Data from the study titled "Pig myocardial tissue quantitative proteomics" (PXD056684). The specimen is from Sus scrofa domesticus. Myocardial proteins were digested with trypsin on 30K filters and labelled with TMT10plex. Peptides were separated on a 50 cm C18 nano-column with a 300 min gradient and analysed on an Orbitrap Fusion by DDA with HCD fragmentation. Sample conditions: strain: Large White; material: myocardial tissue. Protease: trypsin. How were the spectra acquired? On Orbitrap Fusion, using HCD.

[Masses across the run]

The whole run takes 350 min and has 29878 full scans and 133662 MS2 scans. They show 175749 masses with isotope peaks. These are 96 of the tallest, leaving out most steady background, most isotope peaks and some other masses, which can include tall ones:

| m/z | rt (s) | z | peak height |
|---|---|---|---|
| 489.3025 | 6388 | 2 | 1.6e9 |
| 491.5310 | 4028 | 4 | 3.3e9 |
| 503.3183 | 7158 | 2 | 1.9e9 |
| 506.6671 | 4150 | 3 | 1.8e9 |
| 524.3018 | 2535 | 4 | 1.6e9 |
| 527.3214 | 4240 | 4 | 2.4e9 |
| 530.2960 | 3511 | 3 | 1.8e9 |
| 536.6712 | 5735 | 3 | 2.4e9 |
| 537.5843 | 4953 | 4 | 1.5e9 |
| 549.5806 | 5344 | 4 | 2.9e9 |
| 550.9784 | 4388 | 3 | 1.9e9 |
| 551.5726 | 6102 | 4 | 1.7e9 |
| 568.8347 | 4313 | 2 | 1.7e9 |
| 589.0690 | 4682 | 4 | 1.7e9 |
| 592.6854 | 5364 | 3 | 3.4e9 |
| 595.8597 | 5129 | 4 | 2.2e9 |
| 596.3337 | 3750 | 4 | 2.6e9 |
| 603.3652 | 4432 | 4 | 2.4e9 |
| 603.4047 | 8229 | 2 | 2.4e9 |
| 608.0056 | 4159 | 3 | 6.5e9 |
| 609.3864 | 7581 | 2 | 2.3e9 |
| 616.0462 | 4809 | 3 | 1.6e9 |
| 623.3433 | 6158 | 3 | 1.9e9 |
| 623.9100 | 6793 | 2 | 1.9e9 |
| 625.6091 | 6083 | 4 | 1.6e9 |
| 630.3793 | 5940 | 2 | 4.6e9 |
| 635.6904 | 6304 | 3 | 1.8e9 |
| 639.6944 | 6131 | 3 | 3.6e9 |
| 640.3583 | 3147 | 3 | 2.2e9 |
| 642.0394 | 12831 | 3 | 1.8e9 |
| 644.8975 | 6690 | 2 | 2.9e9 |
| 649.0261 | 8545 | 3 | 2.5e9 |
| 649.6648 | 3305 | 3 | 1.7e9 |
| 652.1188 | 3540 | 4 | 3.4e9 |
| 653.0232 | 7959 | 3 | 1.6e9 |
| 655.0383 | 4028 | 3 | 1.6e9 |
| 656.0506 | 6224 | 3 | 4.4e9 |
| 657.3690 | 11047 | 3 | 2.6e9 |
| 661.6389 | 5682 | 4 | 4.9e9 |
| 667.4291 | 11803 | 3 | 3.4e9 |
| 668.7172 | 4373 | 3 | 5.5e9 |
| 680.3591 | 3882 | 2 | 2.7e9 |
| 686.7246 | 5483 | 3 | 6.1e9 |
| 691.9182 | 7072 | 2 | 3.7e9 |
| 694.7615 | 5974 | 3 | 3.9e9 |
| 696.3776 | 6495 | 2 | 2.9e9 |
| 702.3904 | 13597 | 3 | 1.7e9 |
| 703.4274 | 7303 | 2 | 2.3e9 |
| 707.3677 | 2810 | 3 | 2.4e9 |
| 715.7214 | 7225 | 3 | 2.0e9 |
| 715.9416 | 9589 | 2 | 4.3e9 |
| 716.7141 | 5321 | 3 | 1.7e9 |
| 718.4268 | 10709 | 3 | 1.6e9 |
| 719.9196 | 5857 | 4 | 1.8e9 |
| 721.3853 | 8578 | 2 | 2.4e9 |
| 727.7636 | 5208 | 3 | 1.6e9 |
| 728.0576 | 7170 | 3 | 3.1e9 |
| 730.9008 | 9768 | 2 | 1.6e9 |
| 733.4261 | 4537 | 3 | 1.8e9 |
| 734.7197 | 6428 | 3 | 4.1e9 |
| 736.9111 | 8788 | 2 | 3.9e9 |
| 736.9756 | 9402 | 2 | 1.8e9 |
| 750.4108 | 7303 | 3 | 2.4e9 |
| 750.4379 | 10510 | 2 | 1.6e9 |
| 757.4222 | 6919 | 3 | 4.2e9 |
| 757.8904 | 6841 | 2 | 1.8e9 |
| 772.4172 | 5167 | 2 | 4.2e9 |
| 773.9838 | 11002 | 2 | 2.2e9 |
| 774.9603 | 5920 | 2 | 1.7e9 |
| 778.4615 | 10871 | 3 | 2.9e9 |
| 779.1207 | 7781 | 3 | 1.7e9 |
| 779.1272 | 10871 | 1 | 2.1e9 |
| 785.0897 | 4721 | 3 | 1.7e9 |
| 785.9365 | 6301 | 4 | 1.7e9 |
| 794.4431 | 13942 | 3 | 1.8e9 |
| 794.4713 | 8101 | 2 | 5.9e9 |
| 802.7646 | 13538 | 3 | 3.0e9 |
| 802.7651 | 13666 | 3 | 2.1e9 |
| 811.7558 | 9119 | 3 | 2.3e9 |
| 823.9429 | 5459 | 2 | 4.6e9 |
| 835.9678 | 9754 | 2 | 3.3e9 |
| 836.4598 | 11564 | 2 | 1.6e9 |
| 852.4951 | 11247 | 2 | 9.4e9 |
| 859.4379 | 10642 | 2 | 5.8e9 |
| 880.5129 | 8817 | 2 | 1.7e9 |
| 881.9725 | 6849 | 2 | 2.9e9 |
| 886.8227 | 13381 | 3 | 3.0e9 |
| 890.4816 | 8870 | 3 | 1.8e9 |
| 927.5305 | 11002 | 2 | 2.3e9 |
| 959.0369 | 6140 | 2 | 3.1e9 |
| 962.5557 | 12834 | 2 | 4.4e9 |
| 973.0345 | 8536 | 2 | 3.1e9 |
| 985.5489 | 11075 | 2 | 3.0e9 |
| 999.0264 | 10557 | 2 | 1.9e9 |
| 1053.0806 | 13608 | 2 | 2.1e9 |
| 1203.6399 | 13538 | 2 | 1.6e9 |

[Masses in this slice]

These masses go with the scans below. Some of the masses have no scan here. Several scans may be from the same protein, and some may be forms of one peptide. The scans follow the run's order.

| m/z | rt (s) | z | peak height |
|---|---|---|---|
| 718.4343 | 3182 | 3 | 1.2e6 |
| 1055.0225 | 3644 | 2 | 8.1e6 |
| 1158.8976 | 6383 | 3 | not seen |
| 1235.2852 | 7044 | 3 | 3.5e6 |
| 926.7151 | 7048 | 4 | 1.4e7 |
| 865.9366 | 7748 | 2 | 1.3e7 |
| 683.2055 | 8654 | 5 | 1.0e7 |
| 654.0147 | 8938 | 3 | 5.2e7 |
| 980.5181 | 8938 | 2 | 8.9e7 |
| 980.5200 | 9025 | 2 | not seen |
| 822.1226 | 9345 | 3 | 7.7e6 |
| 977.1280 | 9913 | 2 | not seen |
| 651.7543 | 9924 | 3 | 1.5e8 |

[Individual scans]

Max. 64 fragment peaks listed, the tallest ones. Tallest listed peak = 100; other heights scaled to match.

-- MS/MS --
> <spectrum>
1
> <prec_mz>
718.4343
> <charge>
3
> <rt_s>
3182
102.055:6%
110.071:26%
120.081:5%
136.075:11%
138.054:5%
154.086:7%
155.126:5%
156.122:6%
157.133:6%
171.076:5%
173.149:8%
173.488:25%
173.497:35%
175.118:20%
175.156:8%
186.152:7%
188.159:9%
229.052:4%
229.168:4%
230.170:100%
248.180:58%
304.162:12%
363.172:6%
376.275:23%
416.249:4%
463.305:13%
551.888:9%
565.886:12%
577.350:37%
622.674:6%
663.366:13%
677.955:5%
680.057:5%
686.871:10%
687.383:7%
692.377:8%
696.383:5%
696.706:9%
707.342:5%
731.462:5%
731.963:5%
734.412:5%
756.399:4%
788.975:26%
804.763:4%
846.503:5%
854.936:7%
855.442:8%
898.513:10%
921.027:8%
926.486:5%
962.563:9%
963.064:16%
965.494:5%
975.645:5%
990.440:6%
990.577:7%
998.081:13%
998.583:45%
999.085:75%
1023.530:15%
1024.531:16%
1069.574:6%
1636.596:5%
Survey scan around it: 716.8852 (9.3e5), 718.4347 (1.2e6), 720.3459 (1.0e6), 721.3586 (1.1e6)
Best match: (tmt)-WK(tmt)K(tmt)PAYDGGSK(tmt) (prob. 99%)
Marked peaks: 376.275 (y1+), 463.305 (y2+), 577.350 (y4+), 692.377 (y5+), 855.442 (y6+), 1023.530 (y8+), 416.249 (b1+), 565.886 (b3++), 731.462 (b6++), 788.975 (b7++), 136.075 (Y immonium), 230.170 (whole tag), 731.963 (b6++ isotope), 1024.531 (y8+ isotope)

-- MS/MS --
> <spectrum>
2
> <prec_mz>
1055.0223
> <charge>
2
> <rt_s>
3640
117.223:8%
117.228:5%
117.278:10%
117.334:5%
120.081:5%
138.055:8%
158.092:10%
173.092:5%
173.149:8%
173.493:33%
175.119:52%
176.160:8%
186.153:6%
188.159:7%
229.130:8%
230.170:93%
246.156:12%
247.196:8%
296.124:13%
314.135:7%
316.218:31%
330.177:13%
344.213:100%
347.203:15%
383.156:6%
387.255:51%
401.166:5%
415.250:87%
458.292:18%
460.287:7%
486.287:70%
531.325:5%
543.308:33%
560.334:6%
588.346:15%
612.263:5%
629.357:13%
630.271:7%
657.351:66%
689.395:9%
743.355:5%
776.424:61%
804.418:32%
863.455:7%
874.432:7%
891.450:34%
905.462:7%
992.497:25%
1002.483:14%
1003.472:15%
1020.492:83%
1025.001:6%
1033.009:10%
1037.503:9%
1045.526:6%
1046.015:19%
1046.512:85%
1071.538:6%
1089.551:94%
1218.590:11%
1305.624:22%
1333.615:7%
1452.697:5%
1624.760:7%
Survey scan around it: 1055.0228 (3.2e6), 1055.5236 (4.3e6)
Best match: (tmt)-NAAGNFSEPSESTGAITAR (prob. 99%)
Marked peaks: 175.119 (y1+), 246.156 (y2+), 347.203 (y3+), 460.287 (y4+), 531.325 (y5+), 588.346 (y6+), 689.395 (y7+), 776.424 (y8+), 905.462 (y9+), 992.497 (y10+), 1089.551 (y11+), 1218.590 (y12+), 1305.624 (y13+), 1452.697 (y14+), 344.213 (b1+), 415.250 (b2+), 486.287 (b3+), 543.308 (b4+), 657.351 (b5+), 804.418 (b6+), 891.450 (b7+), 1020.492 (b8+), 1333.615 (b11+), 158.092 (y1-NH3+), 229.130 (y2-NH3+), 330.177 (y3-NH3+), 1071.538 (y11-H2O+), 874.432 (b7-NH3+), 1002.483 (b8-H2O+), 1003.472 (b8-NH3+), 316.218 (a1+), 387.255 (a2+), 458.292 (a3+), 629.357 (a5+), 863.455 (a7+), 1046.015 (prec-H2O++), 1046.512 (prec-NH3++), 173.092 (internal TA), 296.124 (internal SEP-H2O), 314.135 (internal SEP), 401.166 (internal SEPS), 120.081 (F immonium), 230.170 (whole tag)

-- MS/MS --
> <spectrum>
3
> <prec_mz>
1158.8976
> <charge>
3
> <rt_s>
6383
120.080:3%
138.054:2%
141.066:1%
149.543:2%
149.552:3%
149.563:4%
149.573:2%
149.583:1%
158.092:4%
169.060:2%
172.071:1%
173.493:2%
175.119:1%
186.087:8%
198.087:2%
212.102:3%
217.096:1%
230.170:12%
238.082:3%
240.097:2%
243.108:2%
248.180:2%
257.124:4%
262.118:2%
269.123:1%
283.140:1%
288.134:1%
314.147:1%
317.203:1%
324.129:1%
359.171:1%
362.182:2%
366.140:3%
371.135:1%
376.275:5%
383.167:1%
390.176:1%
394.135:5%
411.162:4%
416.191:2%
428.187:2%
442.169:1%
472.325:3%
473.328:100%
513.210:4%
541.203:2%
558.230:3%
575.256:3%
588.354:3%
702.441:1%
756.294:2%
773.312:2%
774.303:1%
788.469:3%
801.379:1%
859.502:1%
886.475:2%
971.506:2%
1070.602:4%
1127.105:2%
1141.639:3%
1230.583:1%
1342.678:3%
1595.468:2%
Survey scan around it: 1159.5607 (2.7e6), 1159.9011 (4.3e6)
Best match: NAAGNFSEPSESTGAITARDEIDAPNASLDPK(tmt) (prob. 90%)
Marked peaks: 376.275 (y1+), 473.328 (y2+), 588.354 (y3+), 788.469 (y5+), 859.502 (y6+), 1070.602 (y8+), 1141.639 (y9+), 971.506 (y16++), 1342.678 (y24++), 186.087 (b2+), 257.124 (b3+), 314.147 (b4+), 428.187 (b5+), 575.256 (b6+), 169.060 (b2-NH3+), 240.097 (b3-NH3+), 411.162 (b5-NH3+), 558.230 (b6-NH3+), 773.312 (b8-H2O+), 774.303 (b8-NH3+), 158.092 (a2+), 172.071 (internal GN), 212.102 (internal PN), 243.108 (internal AGN), 262.118 (internal NF), 283.140 (internal APN), 390.176 (internal AGNF), 120.080 (F immonium), 230.170 (whole tag)

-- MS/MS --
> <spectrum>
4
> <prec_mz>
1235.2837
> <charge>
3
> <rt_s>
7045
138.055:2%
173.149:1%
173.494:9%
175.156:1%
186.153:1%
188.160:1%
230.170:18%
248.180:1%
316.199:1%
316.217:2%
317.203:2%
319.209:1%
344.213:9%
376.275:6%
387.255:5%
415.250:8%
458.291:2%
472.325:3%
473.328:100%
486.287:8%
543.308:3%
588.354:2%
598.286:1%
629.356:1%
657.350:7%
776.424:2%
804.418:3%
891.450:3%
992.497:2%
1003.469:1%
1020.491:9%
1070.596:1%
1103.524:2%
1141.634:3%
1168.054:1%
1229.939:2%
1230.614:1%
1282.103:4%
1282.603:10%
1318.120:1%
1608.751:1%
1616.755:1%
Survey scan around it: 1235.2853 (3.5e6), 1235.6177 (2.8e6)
Relative to scan 3, the neutral mass is about 229.16 Da heavier. Shared peaks include that scan's y1+, y2+, y3+, y8+ and y9+. Shifted by that mass: scan 3's b2+ to 415.250, b3+ to 486.287, b4+ to 543.308, b5+ to 657.350, b6+ to 804.418.
Best match: (tmt)-NAAGNFSEPSESTGAITARDEIDAPNASLDPK(tmt) (prob. 90%)
Marked peaks: 376.275 (y1+), 473.328 (y2+), 588.354 (y3+), 1070.596 (y8+), 1141.634 (y9+), 344.213 (b1+), 415.250 (b2+), 486.287 (b3+), 543.308 (b4+), 657.350 (b5+), 804.418 (b6+), 891.450 (b7+), 1020.491 (b8+), 1103.524 (b20++), 1168.054 (b21++), 1282.103 (b23++), 1003.469 (b8-NH3+), 316.217 (a1+), 387.255 (a2+), 458.291 (a3+), 629.356 (a5+), 776.424 (a6+), 992.497 (a8+), 598.286 (internal PNASLD), 230.170 (whole tag), 1282.603 (b23++ isotope)

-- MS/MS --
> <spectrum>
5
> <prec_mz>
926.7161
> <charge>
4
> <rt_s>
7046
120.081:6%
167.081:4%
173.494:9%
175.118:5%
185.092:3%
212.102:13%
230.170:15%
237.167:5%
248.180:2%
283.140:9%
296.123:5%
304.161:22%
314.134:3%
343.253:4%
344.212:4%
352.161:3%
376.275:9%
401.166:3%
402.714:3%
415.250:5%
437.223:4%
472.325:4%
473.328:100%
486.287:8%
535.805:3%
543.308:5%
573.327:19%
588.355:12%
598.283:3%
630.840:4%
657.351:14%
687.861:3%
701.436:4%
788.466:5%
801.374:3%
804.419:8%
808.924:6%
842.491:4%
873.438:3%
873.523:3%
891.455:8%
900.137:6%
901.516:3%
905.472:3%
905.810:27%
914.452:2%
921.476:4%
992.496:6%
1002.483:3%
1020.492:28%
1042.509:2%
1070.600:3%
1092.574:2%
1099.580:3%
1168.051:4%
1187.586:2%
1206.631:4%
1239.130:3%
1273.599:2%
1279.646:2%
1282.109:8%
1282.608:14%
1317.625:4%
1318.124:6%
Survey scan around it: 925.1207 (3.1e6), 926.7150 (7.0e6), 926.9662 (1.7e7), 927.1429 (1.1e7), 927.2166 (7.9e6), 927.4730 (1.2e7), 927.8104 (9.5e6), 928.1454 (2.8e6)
Same neutral mass as scan 4, at another charge and at about the same time. Shared peaks include that scan's b7+, b8+, b21++, b23++, y1+, y2+, y3+ and y8+.
Best match: (tmt)-NAAGNFSEPSESTGAITARDEIDAPNASLDPK(tmt) (prob. 99%)
Marked peaks: 376.275 (y1+), 473.328 (y2+), 237.167 (y2++), 588.355 (y3+), 701.436 (y4+), 788.466 (y5+), 1070.600 (y8+), 535.805 (y8++), 344.212 (b1+), 415.250 (b2+), 486.287 (b3+), 543.308 (b4+), 657.351 (b5+), 804.419 (b6+), 891.455 (b7+), 1020.492 (b8+), 1168.051 (b21++), 1282.109 (b23++), 1317.625 (b24++), 873.438 (b7-H2O+), 1002.483 (b8-H2O+), 1273.599 (b23-NH3++), 992.496 (a8+), 167.081 (internal PS-H2O), 185.092 (internal PS), 212.102 (internal PN), 283.140 (internal APN), 296.123 (internal SEP-H2O), 314.134 (internal SEP), 401.166 (internal SEPS), 598.283 (internal PNASLD), 120.081 (F immonium), 230.170 (whole tag), 1282.608 (b23++ isotope), 1318.124 (b24++ isotope)

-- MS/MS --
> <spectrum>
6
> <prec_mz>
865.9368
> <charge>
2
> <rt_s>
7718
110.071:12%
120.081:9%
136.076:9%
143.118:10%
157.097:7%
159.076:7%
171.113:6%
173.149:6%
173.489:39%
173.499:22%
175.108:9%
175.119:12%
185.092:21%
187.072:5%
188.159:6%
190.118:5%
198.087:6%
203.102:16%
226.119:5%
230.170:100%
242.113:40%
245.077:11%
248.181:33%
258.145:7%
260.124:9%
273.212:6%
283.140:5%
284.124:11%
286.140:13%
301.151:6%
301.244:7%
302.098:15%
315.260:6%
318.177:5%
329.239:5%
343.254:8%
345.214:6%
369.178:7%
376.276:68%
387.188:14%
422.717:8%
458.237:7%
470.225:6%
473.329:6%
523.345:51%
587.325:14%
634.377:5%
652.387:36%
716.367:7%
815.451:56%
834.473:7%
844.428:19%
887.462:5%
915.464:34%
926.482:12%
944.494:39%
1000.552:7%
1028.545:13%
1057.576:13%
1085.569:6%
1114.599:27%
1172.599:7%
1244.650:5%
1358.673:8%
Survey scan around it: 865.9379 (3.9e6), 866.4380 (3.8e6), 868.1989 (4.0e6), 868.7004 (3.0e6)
Best match: TTGLDEGLEYEFK(tmt) (prob. 99%)
Marked peaks: 376.276 (y1+), 523.345 (y2+), 652.387 (y3+), 815.451 (y4+), 944.494 (y5+), 1057.576 (y6+), 1114.599 (y7+), 1358.673 (y9+), 203.102 (b2+), 260.124 (b3+), 634.377 (y3-H2O+), 926.482 (y5-H2O+), 185.092 (b2-H2O+), 242.113 (b3-H2O+), 470.225 (b5-H2O+), 175.108 (a2+), 143.118 (internal GL-CO), 159.076 (internal TG), 171.113 (internal GL), 187.072 (internal EG), 245.077 (internal DE), 286.140 (internal GLD), 302.098 (internal DEG), 387.188 (internal TGLD), 120.081 (F immonium), 136.076 (Y immonium), 230.170 (whole tag)

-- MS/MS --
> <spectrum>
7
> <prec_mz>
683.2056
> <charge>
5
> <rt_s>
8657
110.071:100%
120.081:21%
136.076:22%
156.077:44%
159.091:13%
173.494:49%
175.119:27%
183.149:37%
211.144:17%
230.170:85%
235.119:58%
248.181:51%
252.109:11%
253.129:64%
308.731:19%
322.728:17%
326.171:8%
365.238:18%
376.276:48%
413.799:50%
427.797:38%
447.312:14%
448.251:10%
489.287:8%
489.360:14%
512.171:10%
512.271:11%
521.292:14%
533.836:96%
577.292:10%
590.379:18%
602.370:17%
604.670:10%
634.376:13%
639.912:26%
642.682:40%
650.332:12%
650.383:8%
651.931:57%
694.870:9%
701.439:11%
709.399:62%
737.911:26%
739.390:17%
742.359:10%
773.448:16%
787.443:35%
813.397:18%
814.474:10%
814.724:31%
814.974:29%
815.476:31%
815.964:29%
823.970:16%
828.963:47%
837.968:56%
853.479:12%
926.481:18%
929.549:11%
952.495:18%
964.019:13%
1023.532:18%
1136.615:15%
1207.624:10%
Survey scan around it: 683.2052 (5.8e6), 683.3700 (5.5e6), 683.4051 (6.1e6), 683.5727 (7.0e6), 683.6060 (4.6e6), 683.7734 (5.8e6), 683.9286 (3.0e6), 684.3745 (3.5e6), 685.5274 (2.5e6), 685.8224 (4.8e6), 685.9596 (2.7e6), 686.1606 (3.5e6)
Best match: (tmt)-GK(tmt)PIPDIVWLK(tmt)DGK(tmt)ELEETTAR (prob. 90%)
Marked peaks: 175.119 (y1+), 448.251 (y4+), 577.292 (y5+), 739.390 (y11++), 853.479 (y18+++), 322.728 (b2++), 427.797 (b4++), 533.836 (b6++), 590.379 (b7++), 639.912 (b8++), 159.091 (W immonium), 230.170 (whole tag)

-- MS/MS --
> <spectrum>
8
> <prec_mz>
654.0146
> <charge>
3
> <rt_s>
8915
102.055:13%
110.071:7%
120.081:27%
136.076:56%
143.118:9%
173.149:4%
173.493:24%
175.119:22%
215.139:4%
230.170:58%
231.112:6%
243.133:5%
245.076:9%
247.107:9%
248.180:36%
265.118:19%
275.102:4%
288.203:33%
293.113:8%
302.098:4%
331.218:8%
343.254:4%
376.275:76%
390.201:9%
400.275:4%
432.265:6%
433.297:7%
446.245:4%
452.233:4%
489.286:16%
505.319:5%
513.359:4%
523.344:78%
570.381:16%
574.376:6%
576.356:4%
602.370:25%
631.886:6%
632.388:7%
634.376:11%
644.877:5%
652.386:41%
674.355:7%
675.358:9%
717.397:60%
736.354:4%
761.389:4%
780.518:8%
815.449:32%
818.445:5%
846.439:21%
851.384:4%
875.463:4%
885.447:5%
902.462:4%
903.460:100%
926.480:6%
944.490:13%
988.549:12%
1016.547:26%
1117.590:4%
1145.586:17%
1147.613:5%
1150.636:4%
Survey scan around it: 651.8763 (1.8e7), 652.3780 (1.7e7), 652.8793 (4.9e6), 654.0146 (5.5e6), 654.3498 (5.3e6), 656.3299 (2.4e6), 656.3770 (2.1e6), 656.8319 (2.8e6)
Compared with scan 6, this peptide measures about 229.16 Da heavier. The peaks in common include that scan's y1+, y2+, y3+, y4+ and y5+. Shifted by that mass: scan 6's b2+ to 432.265, b3+ to 489.286.
Best match: (tmt)-TTGLDEGLEYEFK(tmt) (prob. 99%)
Marked peaks: 376.275 (y1+), 523.344 (y2+), 652.386 (y3+), 815.449 (y4+), 944.490 (y5+), 331.218 (b1+), 432.265 (b2+), 489.286 (b3+), 602.370 (b4+), 717.397 (b5+), 846.439 (b6+), 903.460 (b7+), 1016.547 (b8+), 1145.586 (b9+), 634.376 (y3-H2O+), 926.480 (y5-H2O+), 885.447 (b7-H2O+), 574.376 (a4+), 818.445 (a6+), 875.463 (a7+), 988.549 (a8+), 1117.590 (a9+), 215.139 (internal LE-CO), 243.133 (internal LE), 245.076 (internal DE), 265.118 (internal EY-CO), 275.102 (internal EY-H2O), 293.113 (internal EY), 302.098 (internal DEG), 102.055 (E immonium), 120.081 (F immonium), 136.076 (Y immonium), 230.170 (whole tag)
Apparently also in the isolation window: (tmt)-AVLGPLVGAVDQGTSSTR, 3+, precursor 653.03. Ions: 175.119 (y1+), 400.275 (b2+), 513.359 (b3+), 570.381 (b4+), 736.354 (y7+), 780.518 (b6+), 851.384 (y8+)

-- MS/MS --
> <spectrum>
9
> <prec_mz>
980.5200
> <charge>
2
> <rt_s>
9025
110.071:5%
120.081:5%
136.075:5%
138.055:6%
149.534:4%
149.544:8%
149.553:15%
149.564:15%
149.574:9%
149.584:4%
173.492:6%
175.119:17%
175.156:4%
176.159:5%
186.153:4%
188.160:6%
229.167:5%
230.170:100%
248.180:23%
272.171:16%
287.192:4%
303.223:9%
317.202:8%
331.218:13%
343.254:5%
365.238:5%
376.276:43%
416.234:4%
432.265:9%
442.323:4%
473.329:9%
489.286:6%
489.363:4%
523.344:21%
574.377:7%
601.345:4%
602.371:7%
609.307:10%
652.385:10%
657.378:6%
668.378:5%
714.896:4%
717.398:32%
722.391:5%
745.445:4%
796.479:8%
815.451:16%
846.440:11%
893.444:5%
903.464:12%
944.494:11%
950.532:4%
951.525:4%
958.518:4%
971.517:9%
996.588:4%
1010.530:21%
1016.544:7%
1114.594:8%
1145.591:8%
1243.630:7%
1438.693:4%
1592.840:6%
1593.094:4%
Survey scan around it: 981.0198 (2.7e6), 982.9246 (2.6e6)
Same neutral mass as scan 8, in a different charge state, but 2 min later. Shared peaks include that scan's b7+, b8+, b9+, y1+, y2+, y3+, y4+ and y5+.
Best match: (tmt)-TTGLDEGLEYEFK(tmt) (prob. 99%)
Marked peaks: 376.276 (y1+), 523.344 (y2+), 652.385 (y3+), 815.451 (y4+), 944.494 (y5+), 1114.594 (y7+), 1243.630 (y8+), 331.218 (b1+), 432.265 (b2+), 489.286 (b3+), 602.371 (b4+), 717.398 (b5+), 846.440 (b6+), 903.464 (b7+), 1016.544 (b8+), 1145.591 (b9+), 303.223 (a1+), 574.377 (a4+), 971.517 (prec-H2O++), 120.081 (F immonium), 136.075 (Y immonium), 230.170 (whole tag)

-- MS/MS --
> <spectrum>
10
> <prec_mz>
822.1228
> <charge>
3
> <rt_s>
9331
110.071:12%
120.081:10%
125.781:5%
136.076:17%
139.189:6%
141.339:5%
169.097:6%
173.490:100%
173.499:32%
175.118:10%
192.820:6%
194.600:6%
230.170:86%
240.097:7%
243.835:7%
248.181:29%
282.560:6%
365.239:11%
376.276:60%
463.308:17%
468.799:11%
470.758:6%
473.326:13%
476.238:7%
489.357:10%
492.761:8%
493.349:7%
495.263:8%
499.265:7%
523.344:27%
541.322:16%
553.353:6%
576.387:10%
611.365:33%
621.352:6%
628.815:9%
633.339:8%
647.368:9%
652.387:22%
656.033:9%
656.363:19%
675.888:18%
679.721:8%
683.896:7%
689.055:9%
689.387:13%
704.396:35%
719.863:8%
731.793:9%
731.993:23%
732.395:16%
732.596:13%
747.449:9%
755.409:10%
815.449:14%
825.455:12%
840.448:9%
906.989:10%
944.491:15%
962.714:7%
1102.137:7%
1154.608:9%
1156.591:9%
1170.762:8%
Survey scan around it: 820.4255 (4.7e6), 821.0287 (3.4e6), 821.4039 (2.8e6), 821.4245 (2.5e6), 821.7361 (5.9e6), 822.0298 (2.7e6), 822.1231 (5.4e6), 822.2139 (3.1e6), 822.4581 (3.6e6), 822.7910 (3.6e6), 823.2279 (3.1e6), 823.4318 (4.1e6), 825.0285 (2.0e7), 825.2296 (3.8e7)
Against scan 9, this peptide measures about 504.32 Da heavier. The peaks in common include scan 9's y1+, y2+, y3+, y4+ and y5+.
Best match: (tmt)-FK(tmt)TTGLDEGLEYEFK(tmt) (prob. 99%)
Marked peaks: 376.276 (y1+), 523.344 (y2+), 652.387 (y3+), 815.449 (y4+), 944.491 (y5+), 468.799 (b4++), 611.365 (b7++), 675.888 (b8++), 704.396 (b9++), 825.455 (b11++), 906.989 (b12++), 120.081 (F immonium), 136.076 (Y immonium), 230.170 (whole tag)

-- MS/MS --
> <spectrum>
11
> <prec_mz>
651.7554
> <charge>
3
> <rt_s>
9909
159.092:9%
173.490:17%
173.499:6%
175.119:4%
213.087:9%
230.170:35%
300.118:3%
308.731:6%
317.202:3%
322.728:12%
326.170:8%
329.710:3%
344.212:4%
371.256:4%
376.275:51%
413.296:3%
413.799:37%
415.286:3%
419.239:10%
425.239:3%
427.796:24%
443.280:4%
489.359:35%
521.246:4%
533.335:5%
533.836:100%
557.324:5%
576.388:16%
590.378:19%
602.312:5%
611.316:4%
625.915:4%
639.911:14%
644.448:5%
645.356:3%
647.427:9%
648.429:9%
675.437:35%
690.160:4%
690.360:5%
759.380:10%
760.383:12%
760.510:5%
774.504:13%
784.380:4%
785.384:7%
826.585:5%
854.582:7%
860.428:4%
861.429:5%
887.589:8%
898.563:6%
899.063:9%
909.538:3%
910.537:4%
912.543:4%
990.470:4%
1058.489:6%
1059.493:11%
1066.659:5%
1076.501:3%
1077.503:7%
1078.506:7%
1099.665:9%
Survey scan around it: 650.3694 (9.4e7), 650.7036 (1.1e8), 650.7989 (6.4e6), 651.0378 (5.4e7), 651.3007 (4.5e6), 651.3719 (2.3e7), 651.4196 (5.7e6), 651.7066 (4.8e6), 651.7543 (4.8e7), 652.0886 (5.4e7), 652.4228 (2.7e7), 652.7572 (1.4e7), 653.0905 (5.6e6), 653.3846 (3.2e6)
Compared with scan 7, the neutral mass is about 1458.75 Da lighter. The peaks in common include that scan's b2++, b4++, b6++, b7++ and b8++.
Best match: (tmt)-GK(tmt)PIPDIVWLK(tmt) (prob. 99%)
Marked peaks: 376.275 (y1+), 489.359 (y2+), 675.437 (y3+), 774.504 (y4+), 887.589 (y5+), 1099.665 (y7+), 644.448 (b2+), 322.728 (b2++), 371.256 (b3++), 854.582 (b4+), 427.796 (b4++), 1066.659 (b6+), 533.836 (b6++), 590.378 (b7++), 639.911 (b8++), 329.710 (y3-NH3++), 826.585 (a4+), 213.087 (internal PD), 326.170 (internal IPD), 425.239 (internal PDIV), 611.316 (internal PDIVW), 159.092 (W immonium), 230.170 (whole tag)
Apparently also in the isolation window: (tmt)-NVNSDTESILASLK(tmt), 3+, precursor 650.37. Ions: 443.280 (b2+), 557.324 (b3+), 576.388 (y3+), 647.427 (y4+), 759.380 (b5+), 760.510 (y5+), 860.428 (b6+), 1076.501 (b8+)

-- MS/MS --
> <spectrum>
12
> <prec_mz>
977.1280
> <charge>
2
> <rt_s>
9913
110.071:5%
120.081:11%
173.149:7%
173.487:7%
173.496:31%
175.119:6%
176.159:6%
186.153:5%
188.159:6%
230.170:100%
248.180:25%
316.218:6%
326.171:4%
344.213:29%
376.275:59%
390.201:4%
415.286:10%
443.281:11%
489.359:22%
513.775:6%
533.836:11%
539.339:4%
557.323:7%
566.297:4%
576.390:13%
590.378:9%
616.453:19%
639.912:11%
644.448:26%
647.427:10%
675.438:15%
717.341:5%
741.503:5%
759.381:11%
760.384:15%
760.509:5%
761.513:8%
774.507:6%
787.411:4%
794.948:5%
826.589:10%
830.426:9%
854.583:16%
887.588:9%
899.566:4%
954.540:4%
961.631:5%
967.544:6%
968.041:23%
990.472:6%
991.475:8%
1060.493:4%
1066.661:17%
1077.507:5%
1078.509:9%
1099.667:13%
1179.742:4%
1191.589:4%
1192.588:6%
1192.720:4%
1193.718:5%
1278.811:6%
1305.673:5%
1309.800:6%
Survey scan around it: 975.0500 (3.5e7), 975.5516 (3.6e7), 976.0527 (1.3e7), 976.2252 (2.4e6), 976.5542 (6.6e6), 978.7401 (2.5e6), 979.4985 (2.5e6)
Same neutral mass as scan 11, at another charge and at about the same time. Shared peaks include scan 11's b7++, b8++, y1+, y2+, y3+, y4+, y5+ and y7+.
Best match: (tmt)-GK(tmt)PIPDIVWLK(tmt) (prob. 99%)
Marked peaks: 376.275 (y1+), 489.359 (y2+), 675.438 (y3+), 774.507 (y4+), 887.588 (y5+), 1099.667 (y7+), 1309.800 (y9+), 644.448 (b2+), 741.503 (b3+), 854.583 (b4+), 1066.661 (b6+), 533.836 (b6++), 1179.742 (b7+), 590.378 (b7++), 1278.811 (b8+), 639.912 (b8++), 616.453 (a2+), 826.589 (a4+), 326.171 (internal IPD), 230.170 (whole tag)

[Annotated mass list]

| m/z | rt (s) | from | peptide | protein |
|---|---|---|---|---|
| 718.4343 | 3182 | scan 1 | (tmt)-WK(tmt)K(tmt)PAYDGGSK(tmt) | Titin (A0A8D1CN76) |
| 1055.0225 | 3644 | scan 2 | (tmt)-NAAGNFSEPSESTGAITAR | Titin (A0A8D1CN76) |
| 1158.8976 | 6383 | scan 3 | NAAGNFSEPSESTGAITARDEIDAPNASLDPK(tmt) | Titin (A0A8D1CN76) |
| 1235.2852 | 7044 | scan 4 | (tmt)-NAAGNFSEPSESTGAITARDEIDAPNASLDPK(tmt) | Titin (A0A8D1CN76) |
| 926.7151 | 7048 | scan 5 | (tmt)-NAAGNFSEPSESTGAITARDEIDAPNASLDPK(tmt) | Titin (A0A8D1CN76) |
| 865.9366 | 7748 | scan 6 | TTGLDEGLEYEFK(tmt) | Titin (A0A8D1CN76) |
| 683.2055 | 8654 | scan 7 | (tmt)-GK(tmt)PIPDIVWLK(tmt)DGK(tmt)ELEETTAR | Titin (A0A8D1CN76) |
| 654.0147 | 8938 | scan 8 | (tmt)-TTGLDEGLEYEFK(tmt) | Titin (A0A8D1CN76) |
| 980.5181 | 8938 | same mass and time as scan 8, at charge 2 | (tmt)-TTGLDEGLEYEFK(tmt) | Titin (A0A8D1CN76) |
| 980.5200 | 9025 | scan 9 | (tmt)-TTGLDEGLEYEFK(tmt) | Titin (A0A8D1CN76) |
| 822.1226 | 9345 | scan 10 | (tmt)-FK(tmt)TTGLDEGLEYEFK(tmt) | Titin (A0A8D1CN76) |
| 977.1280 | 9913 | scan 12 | (tmt)-GK(tmt)PIPDIVWLK(tmt) | Titin (A0A8D1CN76) |
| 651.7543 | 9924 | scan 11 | (tmt)-GK(tmt)PIPDIVWLK(tmt) | Titin (A0A8D1CN76) |

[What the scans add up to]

- Scans 1, 2, 3, 4, 5, 6, 7, 8, 9, 10, 11 and 12: 7 peptides of Titin (A0A8D1CN76). These scans cover residues 18161-18175, 18220-18230, 18278-18309 and 18330-18351 of its 27023 residues.